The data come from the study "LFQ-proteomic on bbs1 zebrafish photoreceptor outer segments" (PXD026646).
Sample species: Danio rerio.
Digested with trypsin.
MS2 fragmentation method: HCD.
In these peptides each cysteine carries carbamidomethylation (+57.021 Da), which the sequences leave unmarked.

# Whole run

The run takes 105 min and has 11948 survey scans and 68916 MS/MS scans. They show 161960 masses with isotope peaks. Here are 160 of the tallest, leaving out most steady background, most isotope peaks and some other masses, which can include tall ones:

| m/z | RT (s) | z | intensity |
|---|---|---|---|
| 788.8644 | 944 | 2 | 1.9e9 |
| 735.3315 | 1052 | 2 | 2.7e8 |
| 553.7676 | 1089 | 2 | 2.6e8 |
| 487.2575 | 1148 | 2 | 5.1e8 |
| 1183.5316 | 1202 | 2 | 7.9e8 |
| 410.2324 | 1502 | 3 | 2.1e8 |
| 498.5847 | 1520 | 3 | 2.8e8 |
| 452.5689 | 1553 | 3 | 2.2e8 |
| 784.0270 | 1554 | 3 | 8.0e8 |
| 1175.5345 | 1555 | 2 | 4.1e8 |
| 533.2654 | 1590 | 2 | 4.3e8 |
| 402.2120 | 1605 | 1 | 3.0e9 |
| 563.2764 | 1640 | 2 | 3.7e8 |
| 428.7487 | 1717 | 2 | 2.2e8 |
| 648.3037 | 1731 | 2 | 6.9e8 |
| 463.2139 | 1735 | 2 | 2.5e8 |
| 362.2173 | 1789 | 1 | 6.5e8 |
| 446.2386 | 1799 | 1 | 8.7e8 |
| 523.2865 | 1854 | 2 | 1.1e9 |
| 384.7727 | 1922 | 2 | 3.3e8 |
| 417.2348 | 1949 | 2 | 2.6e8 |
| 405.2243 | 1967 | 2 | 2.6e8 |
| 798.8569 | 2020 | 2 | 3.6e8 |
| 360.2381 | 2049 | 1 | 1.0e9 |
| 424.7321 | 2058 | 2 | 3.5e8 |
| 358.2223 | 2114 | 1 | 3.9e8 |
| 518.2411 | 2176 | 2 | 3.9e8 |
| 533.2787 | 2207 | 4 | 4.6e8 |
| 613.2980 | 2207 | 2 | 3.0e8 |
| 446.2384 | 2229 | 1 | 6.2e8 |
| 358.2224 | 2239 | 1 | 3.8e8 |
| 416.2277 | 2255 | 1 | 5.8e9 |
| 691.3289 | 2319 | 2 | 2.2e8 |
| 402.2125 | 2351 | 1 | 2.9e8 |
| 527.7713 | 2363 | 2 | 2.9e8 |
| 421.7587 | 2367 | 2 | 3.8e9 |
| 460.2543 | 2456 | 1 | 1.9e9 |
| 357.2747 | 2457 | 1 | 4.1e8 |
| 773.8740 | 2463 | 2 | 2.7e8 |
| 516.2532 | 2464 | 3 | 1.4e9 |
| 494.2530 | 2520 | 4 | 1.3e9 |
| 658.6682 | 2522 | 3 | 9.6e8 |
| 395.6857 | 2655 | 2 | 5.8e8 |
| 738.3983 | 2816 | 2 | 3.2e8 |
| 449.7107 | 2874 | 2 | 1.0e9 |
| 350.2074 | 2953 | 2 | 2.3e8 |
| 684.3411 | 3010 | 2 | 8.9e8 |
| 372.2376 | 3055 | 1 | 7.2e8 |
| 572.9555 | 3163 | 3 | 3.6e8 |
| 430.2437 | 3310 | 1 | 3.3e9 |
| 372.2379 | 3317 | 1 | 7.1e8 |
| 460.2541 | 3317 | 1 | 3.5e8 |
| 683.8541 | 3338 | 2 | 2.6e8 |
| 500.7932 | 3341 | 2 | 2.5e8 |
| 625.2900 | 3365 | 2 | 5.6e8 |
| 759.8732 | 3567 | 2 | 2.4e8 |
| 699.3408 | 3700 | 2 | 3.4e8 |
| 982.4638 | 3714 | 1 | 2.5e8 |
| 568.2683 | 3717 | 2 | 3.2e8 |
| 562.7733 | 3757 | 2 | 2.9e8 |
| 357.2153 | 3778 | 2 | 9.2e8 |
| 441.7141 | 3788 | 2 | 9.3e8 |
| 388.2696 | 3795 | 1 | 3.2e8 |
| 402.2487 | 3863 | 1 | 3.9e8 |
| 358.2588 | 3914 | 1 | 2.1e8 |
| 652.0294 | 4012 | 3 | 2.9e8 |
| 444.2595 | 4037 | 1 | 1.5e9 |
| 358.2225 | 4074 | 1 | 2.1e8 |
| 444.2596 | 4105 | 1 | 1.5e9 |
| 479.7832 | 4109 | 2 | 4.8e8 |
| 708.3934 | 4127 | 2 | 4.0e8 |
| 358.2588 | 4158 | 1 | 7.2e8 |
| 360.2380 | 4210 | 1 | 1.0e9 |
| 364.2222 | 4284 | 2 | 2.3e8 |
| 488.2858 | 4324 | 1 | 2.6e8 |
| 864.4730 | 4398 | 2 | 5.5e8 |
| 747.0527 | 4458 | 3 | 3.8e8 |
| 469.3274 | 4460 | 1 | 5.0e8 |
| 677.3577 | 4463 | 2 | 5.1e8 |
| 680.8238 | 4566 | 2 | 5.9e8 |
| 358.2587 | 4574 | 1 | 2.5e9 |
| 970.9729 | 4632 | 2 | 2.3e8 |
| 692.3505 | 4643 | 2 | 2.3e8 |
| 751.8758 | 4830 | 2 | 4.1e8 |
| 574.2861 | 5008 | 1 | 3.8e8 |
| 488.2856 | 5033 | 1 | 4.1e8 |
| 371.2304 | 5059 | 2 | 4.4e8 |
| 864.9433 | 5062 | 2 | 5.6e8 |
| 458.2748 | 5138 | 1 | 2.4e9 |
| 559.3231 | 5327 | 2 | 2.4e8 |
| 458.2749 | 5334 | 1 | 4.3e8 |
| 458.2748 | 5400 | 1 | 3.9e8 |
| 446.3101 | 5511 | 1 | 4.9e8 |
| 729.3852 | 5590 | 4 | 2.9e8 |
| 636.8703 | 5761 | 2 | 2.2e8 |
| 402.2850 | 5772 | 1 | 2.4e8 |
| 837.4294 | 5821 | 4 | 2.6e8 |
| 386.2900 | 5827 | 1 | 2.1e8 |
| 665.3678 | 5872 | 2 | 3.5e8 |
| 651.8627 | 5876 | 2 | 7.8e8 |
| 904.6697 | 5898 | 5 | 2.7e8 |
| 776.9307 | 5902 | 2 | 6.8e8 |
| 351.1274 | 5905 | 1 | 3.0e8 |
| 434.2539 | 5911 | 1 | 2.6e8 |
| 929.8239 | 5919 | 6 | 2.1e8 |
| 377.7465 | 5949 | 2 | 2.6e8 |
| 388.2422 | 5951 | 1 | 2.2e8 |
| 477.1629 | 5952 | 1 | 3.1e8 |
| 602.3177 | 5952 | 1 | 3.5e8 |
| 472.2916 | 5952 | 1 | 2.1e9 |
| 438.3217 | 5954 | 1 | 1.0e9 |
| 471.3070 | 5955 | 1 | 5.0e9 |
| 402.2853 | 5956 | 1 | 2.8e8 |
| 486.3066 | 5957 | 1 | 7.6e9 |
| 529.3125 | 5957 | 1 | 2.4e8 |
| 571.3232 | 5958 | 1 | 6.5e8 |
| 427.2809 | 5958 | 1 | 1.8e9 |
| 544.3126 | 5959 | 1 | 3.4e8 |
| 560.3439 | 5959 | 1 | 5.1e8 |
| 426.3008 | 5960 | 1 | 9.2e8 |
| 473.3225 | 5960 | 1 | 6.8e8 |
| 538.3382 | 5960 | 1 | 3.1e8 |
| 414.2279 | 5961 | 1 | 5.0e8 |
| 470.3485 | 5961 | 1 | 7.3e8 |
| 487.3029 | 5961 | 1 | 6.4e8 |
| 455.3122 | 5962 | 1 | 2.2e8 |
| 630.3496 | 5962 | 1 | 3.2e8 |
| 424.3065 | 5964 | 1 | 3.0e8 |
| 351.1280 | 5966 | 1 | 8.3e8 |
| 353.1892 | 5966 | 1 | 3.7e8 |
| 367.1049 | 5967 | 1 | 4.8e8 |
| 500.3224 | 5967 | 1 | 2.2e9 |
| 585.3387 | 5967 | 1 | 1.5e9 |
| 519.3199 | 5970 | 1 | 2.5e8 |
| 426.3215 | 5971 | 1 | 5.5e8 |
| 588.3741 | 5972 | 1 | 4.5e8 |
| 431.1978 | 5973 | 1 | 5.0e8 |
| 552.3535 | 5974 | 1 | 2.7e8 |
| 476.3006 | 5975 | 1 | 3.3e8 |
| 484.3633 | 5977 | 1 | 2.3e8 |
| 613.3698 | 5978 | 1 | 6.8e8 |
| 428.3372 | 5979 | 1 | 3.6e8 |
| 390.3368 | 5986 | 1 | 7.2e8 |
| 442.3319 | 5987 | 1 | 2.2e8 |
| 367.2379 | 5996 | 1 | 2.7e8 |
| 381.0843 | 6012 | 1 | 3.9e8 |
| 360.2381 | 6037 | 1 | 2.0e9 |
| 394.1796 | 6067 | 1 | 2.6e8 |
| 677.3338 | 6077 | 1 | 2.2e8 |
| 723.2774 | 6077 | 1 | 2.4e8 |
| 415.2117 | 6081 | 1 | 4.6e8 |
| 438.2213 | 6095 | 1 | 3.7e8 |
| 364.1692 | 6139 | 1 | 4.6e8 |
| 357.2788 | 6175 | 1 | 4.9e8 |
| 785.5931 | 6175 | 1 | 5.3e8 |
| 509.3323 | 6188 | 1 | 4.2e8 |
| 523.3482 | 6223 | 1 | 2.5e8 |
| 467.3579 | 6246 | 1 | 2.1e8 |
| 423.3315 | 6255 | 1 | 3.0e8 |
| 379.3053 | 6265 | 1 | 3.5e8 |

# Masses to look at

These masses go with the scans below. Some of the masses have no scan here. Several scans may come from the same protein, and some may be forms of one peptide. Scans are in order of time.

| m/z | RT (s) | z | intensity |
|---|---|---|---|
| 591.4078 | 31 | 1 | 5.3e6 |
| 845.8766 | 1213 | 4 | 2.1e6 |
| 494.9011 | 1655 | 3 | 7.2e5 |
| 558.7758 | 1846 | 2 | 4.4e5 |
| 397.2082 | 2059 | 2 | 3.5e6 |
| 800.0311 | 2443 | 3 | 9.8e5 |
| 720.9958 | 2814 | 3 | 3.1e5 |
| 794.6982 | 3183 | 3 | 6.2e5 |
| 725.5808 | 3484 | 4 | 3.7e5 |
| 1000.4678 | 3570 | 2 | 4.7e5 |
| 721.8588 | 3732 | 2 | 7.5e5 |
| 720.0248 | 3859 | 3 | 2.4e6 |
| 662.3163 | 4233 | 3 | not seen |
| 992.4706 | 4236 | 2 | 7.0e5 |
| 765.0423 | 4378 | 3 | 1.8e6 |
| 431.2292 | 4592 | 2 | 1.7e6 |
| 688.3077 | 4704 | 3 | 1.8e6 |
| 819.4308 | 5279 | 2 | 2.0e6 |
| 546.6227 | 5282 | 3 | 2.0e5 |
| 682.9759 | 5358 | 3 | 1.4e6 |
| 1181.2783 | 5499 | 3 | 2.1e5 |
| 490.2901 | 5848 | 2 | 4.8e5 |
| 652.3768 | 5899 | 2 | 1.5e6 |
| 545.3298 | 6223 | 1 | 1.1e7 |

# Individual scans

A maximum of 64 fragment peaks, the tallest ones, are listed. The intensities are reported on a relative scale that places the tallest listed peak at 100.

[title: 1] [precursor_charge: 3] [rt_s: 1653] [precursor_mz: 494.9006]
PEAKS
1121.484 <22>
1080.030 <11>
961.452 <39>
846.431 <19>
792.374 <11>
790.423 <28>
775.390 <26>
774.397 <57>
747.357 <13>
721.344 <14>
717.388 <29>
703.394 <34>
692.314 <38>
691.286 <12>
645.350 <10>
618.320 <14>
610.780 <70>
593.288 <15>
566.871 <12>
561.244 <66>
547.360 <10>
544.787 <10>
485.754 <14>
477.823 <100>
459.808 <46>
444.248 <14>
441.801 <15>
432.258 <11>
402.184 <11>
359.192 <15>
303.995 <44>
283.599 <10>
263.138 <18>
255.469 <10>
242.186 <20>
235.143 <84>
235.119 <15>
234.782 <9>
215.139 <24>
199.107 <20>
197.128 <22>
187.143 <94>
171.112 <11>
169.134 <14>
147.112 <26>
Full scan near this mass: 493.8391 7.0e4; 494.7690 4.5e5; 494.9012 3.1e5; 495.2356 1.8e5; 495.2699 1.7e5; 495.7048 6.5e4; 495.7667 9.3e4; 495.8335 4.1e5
Call: VYVCDEGVEREK, firm, 99%
Fragment assignments:
y1: 147.11
a2: 235.14
b2: 263.14
y6(2+): 359.19
y3: 432.26
y9(2+): 561.24
y10(2+): 610.78
y11(2+): 692.31
y6: 717.39
y7: 846.43
y8: 961.45
y9: 1121.48

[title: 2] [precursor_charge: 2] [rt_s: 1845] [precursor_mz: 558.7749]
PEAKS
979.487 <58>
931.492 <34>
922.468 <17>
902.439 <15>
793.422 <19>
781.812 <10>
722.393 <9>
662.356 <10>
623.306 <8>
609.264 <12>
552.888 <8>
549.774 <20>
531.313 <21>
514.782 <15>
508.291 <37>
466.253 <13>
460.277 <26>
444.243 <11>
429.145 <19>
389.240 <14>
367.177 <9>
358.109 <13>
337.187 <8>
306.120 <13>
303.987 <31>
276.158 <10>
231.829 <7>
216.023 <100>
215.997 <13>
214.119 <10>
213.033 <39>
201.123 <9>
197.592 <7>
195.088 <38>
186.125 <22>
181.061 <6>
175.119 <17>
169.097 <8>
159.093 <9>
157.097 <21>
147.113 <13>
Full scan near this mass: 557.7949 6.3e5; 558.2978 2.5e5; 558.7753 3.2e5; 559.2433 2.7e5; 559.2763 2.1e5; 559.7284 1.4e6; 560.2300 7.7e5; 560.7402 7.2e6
Call: HGEAVDGLYR, firm, 99%
Fragment assignments:
y1: 175.12
b2: 195.09
b3-H2O: 306.12
y4: 508.29
p-H2O(2+): 549.77
b6: 609.26
y7: 793.42
y8: 922.47
y9: 979.49

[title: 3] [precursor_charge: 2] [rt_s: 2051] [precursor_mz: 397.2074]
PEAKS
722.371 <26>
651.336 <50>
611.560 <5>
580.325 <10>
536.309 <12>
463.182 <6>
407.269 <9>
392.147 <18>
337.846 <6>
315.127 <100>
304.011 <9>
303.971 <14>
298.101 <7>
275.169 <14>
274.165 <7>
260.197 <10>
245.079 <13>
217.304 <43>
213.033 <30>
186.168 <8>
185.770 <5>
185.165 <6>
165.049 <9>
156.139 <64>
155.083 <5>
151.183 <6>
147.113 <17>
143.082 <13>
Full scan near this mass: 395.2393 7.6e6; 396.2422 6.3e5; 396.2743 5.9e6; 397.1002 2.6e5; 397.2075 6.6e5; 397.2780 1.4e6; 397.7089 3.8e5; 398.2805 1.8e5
Call: AADEFIK, firm, 99%
Fragment assignments:
b2: 143.08
y1: 147.11
y2: 260.20
int. DEF: 392.15
y3: 407.27
int. ADEF: 463.18
y4: 536.31
y5: 651.34
y6: 722.37

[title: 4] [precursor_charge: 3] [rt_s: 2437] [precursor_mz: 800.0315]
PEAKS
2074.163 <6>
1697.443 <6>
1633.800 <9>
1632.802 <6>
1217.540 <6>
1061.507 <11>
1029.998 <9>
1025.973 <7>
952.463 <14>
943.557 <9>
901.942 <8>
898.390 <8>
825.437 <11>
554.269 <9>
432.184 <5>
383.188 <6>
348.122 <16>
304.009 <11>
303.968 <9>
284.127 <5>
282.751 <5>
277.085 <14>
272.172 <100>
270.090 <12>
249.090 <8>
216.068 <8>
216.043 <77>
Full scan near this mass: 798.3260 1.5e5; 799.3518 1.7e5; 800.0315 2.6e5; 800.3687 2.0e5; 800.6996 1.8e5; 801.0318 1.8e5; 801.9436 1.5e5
Call: M[Oxidation]EAM[Oxidation]TSAAQYIQTDPANRDPR, good, 90%
Fragment assignments:
a2: 249.09
y2: 272.17
b2: 277.09
b3: 348.12
int. PANRD: 554.27
y7: 825.44
y16(2+): 901.94
y17(2+): 952.46
y18(2+): 1025.97
y19(2+): 1061.51

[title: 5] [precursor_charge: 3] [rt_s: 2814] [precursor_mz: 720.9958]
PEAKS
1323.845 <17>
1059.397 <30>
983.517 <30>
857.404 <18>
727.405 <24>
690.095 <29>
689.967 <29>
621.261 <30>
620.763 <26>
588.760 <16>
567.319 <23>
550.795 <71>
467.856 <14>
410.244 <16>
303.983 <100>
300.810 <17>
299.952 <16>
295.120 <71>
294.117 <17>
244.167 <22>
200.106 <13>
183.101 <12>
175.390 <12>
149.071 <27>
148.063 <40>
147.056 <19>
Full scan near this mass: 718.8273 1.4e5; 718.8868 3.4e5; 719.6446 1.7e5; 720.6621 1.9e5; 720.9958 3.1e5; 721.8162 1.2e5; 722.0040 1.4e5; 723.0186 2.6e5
Call: WLHCMTDDPPTTHPPEPK via the M+2 peak, tentative, 60%
Fragment assignments:
y2: 244.17
y10(2+): 550.80
y5: 567.32
b8: 1059.40

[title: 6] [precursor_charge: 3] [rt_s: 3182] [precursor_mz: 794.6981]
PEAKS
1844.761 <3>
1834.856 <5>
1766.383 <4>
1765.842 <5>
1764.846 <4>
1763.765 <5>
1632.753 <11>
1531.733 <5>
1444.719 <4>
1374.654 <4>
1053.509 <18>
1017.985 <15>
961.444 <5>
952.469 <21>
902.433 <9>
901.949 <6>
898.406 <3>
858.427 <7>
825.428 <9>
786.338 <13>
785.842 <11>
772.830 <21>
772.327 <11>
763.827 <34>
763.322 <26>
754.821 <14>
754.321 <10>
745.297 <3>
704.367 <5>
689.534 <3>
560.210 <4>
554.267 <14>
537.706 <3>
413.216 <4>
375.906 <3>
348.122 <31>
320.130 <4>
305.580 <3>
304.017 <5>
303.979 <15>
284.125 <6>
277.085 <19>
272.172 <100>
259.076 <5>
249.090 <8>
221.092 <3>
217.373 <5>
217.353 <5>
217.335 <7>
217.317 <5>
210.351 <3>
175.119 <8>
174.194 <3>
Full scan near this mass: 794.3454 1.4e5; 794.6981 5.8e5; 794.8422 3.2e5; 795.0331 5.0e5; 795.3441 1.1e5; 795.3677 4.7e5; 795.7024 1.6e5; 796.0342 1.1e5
Relative to scan 4, the neutral mass is about 16.00 Da lighter. Shared peaks include scan 4's b2, b3, y2, y7, y16(2+) and y17(2+). Moved by the same mass, divided by the ion's charge: scan 4's y18(2+) to 1017.99, y19(2+) to 1053.51.
Call: M[Oxidation]EAMTSAAQYIQTDPANRDPR, good, 90%
Fragment assignments:
y1: 175.12
a2: 249.09
b2-H2O: 259.08
y2: 272.17
b2: 277.09
b3-CH4SO: 284.13
a3: 320.13
b3: 348.12
y7(2+): 413.22
int. PANRD: 554.27
y7: 825.43
y15(2+): 858.43
y16(2+): 901.95
y17(2+): 952.47
y18(2+): 1017.99
y19(2+): 1053.51

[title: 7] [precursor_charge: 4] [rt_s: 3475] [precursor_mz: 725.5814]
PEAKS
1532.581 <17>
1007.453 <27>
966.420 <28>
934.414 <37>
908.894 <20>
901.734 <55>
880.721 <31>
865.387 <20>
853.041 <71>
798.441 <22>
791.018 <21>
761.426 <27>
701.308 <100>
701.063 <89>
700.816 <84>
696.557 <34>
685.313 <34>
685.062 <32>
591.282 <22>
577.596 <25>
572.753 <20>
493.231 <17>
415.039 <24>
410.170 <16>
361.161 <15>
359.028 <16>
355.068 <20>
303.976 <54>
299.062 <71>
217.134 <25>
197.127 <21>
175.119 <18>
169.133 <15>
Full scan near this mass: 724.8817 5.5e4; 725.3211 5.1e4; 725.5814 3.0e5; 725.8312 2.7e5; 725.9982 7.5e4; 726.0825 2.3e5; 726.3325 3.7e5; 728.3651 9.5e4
Call: VPFDASTLHDSPAM[Oxidation]AAQHGMIDSGNGEK, good, 90%
Fragment assignments:
a2: 169.13
b2: 197.13
y11(2+): 572.75
y6: 591.28
y27(4+): 700.82
y27(4+) iso1: 701.06
y27(4+) iso2: 701.31
y17(2+): 865.39
y26(3+): 901.73
y18(2+): 908.89
y19-CH4SO(2+): 934.41
y19(2+): 966.42
y10: 1007.45

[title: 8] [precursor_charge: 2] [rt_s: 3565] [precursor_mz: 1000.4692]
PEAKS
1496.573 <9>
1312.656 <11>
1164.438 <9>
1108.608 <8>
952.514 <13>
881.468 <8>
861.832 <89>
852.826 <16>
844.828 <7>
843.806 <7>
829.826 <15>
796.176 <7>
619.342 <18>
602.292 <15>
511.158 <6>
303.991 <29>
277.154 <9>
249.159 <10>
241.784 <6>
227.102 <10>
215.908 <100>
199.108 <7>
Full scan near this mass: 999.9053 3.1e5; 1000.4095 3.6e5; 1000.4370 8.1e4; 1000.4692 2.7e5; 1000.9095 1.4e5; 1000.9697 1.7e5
Call: DVDQTEGM[Oxidation]GVAYVSNSIAK, good, 90%
Fragment assignments:
y6: 619.34
y8: 881.47
y9: 952.51
y11: 1108.61
y13: 1312.66

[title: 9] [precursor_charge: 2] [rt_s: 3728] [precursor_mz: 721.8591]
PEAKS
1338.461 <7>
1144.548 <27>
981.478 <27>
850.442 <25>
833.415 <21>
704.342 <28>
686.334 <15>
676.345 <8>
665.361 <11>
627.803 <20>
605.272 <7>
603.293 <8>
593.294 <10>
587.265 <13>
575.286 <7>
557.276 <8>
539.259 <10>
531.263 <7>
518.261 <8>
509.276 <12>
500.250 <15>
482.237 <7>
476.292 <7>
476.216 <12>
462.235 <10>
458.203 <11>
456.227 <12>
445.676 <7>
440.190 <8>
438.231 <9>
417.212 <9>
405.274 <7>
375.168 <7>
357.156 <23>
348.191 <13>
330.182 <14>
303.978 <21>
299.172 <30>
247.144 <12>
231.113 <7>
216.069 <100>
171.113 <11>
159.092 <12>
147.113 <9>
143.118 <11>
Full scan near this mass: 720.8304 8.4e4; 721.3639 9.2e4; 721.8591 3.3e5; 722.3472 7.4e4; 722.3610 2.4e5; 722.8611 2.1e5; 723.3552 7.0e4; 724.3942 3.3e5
Call: GLQYMQGGVASGFK, firm, 99%
Fragment assignments:
a2: 143.12
y1: 147.11
b2: 171.11
b3: 299.17
y9-NH3(2+): 417.21
y4: 438.23
b4: 462.24
y10-H2O(2+): 482.24
y5: 509.28
y12-H2O(2+): 627.80
y7: 665.36
y9-NH3: 833.42
y9: 850.44
y10: 981.48
y11: 1144.55

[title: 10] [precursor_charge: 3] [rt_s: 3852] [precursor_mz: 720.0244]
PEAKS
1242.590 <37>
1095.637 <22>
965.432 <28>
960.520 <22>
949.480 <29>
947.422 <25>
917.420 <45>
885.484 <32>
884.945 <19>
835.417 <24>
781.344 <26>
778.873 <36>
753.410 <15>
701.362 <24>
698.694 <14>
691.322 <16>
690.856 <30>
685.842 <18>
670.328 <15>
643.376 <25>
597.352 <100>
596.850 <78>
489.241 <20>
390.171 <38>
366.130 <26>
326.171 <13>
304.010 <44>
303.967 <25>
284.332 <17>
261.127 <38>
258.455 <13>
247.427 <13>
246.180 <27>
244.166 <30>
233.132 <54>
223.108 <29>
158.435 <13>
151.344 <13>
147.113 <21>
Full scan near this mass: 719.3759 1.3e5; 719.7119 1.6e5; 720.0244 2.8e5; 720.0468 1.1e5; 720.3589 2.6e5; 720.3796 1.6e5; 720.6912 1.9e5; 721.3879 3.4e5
Call: M[Oxidation]LEVLGEKPDLPEGASDDVK, firm, 99%
Fragment assignments:
y1: 147.11
a2: 233.13
y2: 246.18
b2: 261.13
b3-CH4SO: 326.17
b3: 390.17
b4: 489.24
y13(2+): 685.84
y7: 691.32
p-CH4SO(3+): 698.69
y15(2+): 778.87
y16(2+): 835.42
y17(2+): 884.95
y9: 917.42
y18(2+): 949.48
y12: 1242.59

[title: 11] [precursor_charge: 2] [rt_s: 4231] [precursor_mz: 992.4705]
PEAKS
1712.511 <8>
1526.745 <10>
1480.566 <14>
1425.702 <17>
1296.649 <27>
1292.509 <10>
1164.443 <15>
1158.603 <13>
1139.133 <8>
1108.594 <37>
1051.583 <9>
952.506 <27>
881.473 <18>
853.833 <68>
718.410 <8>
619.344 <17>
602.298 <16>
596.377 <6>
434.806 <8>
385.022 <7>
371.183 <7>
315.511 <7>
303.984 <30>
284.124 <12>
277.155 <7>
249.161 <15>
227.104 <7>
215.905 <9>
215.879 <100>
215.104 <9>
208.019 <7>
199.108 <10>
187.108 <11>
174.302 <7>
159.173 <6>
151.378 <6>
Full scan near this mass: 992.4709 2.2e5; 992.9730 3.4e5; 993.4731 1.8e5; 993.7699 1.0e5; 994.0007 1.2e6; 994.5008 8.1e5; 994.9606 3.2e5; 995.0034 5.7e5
Relative to scan 8, this peptide measures about 16.00 Da lighter. Shared peaks include that scan's y6, y8, y9 and y11. Moved by the same mass: scan 8's y13 to 1296.65.
Call: DVDQTEGMGVAYVSNSIAK, firm, 99%
Fragment assignments:
a2: 187.11
b2: 215.10
y6: 619.34
y7: 718.41
y8: 881.47
y9: 952.51
y10: 1051.58
y11: 1108.59
y13: 1296.65
y14: 1425.70
y15: 1526.75

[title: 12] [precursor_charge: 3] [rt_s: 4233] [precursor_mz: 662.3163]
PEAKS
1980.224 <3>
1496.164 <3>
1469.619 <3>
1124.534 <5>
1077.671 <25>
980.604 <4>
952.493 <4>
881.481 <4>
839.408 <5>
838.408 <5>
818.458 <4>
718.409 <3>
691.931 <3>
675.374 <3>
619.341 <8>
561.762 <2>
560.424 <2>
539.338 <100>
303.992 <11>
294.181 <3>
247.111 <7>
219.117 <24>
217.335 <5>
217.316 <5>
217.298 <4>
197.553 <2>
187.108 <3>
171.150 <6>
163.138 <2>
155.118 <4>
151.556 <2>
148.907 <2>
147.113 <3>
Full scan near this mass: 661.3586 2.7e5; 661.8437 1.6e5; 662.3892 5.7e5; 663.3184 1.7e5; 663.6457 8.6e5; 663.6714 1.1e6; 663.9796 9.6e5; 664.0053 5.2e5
Call: DVDQTEGMGVAYVSNSIAK via the M+1 peak, good, 90%
Fragment assignments:
y1: 147.11
a2: 187.11
y6: 619.34
y7: 718.41
y8: 881.48
y9: 952.49

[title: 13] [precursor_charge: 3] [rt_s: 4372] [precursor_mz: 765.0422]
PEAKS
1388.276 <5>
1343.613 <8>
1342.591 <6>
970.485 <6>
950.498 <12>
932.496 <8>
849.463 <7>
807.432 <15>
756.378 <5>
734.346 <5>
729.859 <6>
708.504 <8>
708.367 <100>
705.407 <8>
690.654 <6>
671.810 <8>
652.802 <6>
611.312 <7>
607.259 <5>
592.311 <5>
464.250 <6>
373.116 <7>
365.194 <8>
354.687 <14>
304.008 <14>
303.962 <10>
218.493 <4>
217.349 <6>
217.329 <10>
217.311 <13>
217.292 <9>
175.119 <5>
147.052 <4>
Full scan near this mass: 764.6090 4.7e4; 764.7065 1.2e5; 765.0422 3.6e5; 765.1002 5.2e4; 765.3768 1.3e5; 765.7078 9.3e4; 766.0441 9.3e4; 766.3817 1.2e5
Call: VHQINLSGTPDCYVPFSTTR via the M+1 peak, firm, 99%
Fragment assignments:
y1: 175.12
y6(2+): 354.69
b3: 365.19
int. PDC: 373.12
y4: 464.25
b5: 592.31
y5: 611.31
b12-H2O(2+): 652.80
y11(2+): 671.81
b6: 705.41
y6: 708.37
b13-H2O(2+): 734.35
y7: 807.43
b8: 849.46
b9-H2O: 932.50
b9: 950.50
y8: 970.49
y11: 1342.59

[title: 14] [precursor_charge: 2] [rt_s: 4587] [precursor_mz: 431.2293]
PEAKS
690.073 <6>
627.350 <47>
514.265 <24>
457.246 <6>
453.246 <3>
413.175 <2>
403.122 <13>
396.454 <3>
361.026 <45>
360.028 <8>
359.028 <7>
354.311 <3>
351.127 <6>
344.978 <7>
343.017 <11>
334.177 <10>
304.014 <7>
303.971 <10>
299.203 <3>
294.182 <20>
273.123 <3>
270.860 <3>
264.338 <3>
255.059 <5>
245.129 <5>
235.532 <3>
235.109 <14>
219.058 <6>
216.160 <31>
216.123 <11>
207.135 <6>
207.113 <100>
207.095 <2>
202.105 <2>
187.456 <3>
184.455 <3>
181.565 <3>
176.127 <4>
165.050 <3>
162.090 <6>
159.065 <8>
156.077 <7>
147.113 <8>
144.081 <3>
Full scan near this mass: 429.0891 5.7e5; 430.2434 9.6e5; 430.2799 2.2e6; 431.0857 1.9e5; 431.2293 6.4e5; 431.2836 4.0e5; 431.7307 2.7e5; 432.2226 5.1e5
Call: SFLGYFK, firm, 99%
Fragment assignments:
y1: 147.11
a2: 207.11
b2: 235.11
y2: 294.18
int. LGY: 334.18
y3: 457.25
y4: 514.27
y5: 627.35

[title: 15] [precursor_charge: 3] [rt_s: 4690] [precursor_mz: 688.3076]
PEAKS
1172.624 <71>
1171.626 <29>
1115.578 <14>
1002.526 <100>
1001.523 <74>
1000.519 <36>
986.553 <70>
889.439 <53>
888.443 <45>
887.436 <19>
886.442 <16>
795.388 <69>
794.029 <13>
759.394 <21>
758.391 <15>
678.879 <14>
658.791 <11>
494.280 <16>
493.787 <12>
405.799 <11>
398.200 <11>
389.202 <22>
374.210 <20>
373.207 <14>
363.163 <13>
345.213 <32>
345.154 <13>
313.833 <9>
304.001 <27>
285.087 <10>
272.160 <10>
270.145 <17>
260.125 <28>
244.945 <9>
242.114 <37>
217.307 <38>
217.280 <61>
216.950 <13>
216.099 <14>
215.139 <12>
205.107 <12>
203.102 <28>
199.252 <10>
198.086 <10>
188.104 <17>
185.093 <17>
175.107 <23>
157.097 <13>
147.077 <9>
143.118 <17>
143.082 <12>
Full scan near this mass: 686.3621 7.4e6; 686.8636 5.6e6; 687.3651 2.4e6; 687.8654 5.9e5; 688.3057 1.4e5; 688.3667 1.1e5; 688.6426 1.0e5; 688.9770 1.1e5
Call: NTFWDVDGSM[Oxidation]VPAEWHR, tentative, 60%
Fragment assignments:
a2: 188.10
b2-H2O: 198.09
b2: 216.10
b3-H2O: 345.15
b3: 363.16
y6(2+): 398.20
y6: 795.39

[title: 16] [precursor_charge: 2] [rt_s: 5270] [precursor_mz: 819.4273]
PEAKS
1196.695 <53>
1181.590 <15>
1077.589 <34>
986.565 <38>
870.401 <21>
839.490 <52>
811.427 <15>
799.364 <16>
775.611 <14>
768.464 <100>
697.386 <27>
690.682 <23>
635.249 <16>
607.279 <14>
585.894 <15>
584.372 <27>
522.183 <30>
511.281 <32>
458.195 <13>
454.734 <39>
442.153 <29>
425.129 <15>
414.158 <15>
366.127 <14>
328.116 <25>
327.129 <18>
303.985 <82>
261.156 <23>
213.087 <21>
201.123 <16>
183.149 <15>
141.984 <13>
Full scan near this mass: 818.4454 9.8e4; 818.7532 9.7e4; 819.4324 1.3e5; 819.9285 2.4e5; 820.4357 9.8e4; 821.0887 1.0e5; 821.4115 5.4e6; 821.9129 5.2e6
Call: DPDNPLFAPSPLLNK, firm, 99%
Fragment assignments:
b2: 213.09
y2: 261.16
int. PDN: 327.13
b3: 328.12
b4-NH3: 425.13
b4: 442.15
b5-NH3: 522.18
y5: 584.37
y7: 768.46
b7: 799.36
y8: 839.49
b8: 870.40
y9: 986.57
y11: 1196.70

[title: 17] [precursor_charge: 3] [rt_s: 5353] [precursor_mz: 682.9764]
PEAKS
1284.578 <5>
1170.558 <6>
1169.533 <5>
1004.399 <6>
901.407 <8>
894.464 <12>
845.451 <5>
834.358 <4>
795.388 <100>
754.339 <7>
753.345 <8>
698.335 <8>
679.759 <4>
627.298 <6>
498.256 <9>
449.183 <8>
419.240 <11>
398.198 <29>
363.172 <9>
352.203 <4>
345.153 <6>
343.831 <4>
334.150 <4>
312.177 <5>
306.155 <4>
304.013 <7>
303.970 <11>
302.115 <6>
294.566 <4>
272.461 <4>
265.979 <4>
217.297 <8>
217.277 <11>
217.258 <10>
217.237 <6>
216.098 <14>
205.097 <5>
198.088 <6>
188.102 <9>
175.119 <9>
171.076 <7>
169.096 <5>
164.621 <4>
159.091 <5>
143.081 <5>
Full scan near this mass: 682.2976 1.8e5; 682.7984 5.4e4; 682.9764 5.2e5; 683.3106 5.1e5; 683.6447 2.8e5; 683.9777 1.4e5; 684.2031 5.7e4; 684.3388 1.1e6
Call: NTFWDVDGSMVPAEWHR, firm, 99%
Fragment assignments:
Imm-W: 159.09
int. PA: 169.10
y1: 175.12
a2: 188.10
b2-H2O: 198.09
b2: 216.10
int. WD: 302.12
y2: 312.18
b3-H2O: 345.15
y6(2+): 398.20
int. FWD: 449.18
y3: 498.26
y4: 627.30
y5: 698.34
y6: 795.39
y14-NH3(2+): 834.36
y7: 894.46
y11: 1284.58

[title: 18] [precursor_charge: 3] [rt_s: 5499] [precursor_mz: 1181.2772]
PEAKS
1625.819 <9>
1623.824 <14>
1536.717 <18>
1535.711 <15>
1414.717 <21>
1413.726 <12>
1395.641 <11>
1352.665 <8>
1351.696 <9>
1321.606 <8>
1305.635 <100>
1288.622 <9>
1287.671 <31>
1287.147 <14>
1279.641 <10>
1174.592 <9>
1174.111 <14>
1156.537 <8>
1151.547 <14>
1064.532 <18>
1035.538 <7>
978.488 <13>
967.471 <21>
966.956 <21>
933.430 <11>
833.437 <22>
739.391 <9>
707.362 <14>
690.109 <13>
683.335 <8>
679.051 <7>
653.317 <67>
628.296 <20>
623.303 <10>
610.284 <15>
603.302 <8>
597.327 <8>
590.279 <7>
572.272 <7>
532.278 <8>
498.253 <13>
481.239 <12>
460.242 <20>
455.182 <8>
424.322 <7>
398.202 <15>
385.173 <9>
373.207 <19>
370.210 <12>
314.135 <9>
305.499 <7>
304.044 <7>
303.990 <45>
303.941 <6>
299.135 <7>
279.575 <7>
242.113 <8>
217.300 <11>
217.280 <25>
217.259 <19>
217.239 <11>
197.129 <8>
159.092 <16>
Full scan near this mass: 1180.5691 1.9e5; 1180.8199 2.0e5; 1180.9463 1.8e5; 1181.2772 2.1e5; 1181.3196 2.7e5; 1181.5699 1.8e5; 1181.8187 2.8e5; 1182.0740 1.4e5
Call: AAVPTDALVEPEPQQLEQPIPLQEPTGFHM[Oxidation]LK via the M+2 peak, tentative, 60%
Fragment assignments:
y12(2+): 707.36
b8: 739.39
y20(2+): 1174.11
p-H2O(3+): 1174.59
y22(2+): 1287.15
y23(2+): 1351.70
y12: 1413.73
y14: 1623.82

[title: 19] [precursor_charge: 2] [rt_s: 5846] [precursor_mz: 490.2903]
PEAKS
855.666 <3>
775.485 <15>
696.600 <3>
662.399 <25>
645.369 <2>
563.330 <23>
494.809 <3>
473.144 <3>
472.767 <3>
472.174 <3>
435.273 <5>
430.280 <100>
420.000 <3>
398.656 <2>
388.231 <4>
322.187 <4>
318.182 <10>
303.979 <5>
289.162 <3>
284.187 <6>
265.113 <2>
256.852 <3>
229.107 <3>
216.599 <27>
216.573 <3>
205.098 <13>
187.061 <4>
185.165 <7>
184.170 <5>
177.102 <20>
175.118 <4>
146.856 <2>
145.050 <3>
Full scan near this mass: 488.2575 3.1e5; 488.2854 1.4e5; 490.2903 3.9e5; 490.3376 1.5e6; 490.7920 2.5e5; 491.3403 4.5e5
Call: GFLVQLFR, firm, 99%
Fragment assignments:
y1: 175.12
a2: 177.10
b2: 205.10
b3: 318.18
y2: 322.19
y3: 435.27
y4: 563.33
y5-NH3: 645.37
y5: 662.40
y6: 775.49

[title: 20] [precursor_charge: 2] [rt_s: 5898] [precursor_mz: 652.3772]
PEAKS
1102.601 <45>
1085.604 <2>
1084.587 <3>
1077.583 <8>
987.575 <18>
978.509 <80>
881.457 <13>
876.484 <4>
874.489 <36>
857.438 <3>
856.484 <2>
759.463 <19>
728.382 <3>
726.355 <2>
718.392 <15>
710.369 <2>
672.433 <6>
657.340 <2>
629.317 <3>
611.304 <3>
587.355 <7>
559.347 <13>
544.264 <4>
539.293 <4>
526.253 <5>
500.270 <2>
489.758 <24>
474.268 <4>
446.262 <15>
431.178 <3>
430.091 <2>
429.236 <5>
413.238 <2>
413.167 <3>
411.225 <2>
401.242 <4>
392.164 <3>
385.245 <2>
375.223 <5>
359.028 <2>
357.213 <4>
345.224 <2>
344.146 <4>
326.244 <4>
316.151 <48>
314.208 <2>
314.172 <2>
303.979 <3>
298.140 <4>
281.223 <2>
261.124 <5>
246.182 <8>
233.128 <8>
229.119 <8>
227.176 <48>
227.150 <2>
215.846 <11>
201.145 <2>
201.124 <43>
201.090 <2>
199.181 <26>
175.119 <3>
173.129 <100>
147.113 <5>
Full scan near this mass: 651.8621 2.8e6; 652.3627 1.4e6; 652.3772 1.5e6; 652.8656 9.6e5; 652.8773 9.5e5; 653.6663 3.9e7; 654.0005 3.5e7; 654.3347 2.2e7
Call: LLVPYMLEAVR, firm, 99%
Fragment assignments:
y1: 175.12
a2: 199.18
b2: 227.18
int. LEA: 314.17
b3: 326.24
y3: 345.22
int. PYM: 392.16
int. LEAV: 413.24
y4: 474.27
y8(2+): 489.76
y9(2+): 539.29
y5: 587.36
y6: 718.39
y7: 881.46
y8: 978.51
y9: 1077.58
Probable second peptide in the scan: SLDLDSIIAEVK [z=2] - y1 147.11, b2 201.12, y2 246.18, b3 316.15, y3 375.22, b4 429.24, y4 446.26, b5 544.26, y5 559.35, y6 672.43, y7 759.46, y8 874.49, y9 987.58, y10 1102.60

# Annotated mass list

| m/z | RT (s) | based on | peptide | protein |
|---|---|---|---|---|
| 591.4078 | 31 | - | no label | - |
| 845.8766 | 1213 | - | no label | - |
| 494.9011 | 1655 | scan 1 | VYVCDEGVEREK | gsna |
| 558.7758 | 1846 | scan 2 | HGEAVDGLYR | dhodh |
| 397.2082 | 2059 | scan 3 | AADEFIK | gsna |
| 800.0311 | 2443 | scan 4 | M[Oxidation]EAM[Oxidation]TSAAQYIQTDPANRDPR | gsna |
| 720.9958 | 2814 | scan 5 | WLHCMTDDPPTTHPPEPK via the M+2 peak (uncertain) | ndufa12, if the peptide is right |
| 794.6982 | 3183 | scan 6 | M[Oxidation]EAMTSAAQYIQTDPANRDPR | gsna |
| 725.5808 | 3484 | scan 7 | VPFDASTLHDSPAM[Oxidation]AAQHGMIDSGNGEK | gsna |
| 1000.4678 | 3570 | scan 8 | DVDQTEGM[Oxidation]GVAYVSNSIAK | gsna |
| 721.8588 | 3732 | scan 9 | GLQYMQGGVASGFK | gsna |
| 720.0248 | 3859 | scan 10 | M[Oxidation]LEVLGEKPDLPEGASDDVK | gsna |
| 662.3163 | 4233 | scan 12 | DVDQTEGMGVAYVSNSIAK via the M+1 peak | gsna |
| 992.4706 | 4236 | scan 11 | DVDQTEGMGVAYVSNSIAK | gsna |
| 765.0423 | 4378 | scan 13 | VHQINLSGTPDCYVPFSTTR via the M+1 peak | ndufa12 |
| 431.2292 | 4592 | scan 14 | SFLGYFK | gsna |
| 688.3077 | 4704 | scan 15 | NTFWDVDGSM[Oxidation]VPAEWHR (uncertain) | ndufa12, if the peptide is right |
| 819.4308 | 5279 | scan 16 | DPDNPLFAPSPLLNK | hadh |
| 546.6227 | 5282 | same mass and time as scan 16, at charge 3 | DPDNPLFAPSPLLNK | hadh |
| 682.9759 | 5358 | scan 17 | NTFWDVDGSMVPAEWHR | ndufa12 |
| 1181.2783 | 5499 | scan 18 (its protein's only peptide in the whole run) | AAVPTDALVEPEPQQLEQPIPLQEPTGFHM[Oxidation]LK via the M+2 peak (uncertain) | si:dkey-164f24.2, if the peptide is right (rests on one peptide) |
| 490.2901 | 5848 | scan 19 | GFLVQLFR | ndufa12 |
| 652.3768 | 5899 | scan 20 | LLVPYMLEAVR | hadh |
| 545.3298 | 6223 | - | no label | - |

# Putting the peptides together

- Scans 1, 3, 4, 6, 7, 8, 9, 10, 11, 12 and 14: 8 peptides of Gelsolin (gsna, A0A8M9P366). These scans cover residues 104-110, 112-125, 206-237, 309-315, 346-364, 368-395 and 677-697 of its 738 residues.
- Scans 13, 17 and 19: 3 peptides of NADH dehydrogenase [ubiquinone] 1 alpha subcomplex subunit 12 (ndufa12, Q498W6). These scans cover residues 23-30, 73-89 and 113-132 of its 146 residues. Scans 5 and 15 may belong here too.
- Scans 16 and 20: 2 peptides of Hydroxyacyl-coenzyme A dehydrogenase, mitochondrial (hadh, Q6DI22). These scans cover residues 217-227 and 276-290 of its 309 residues.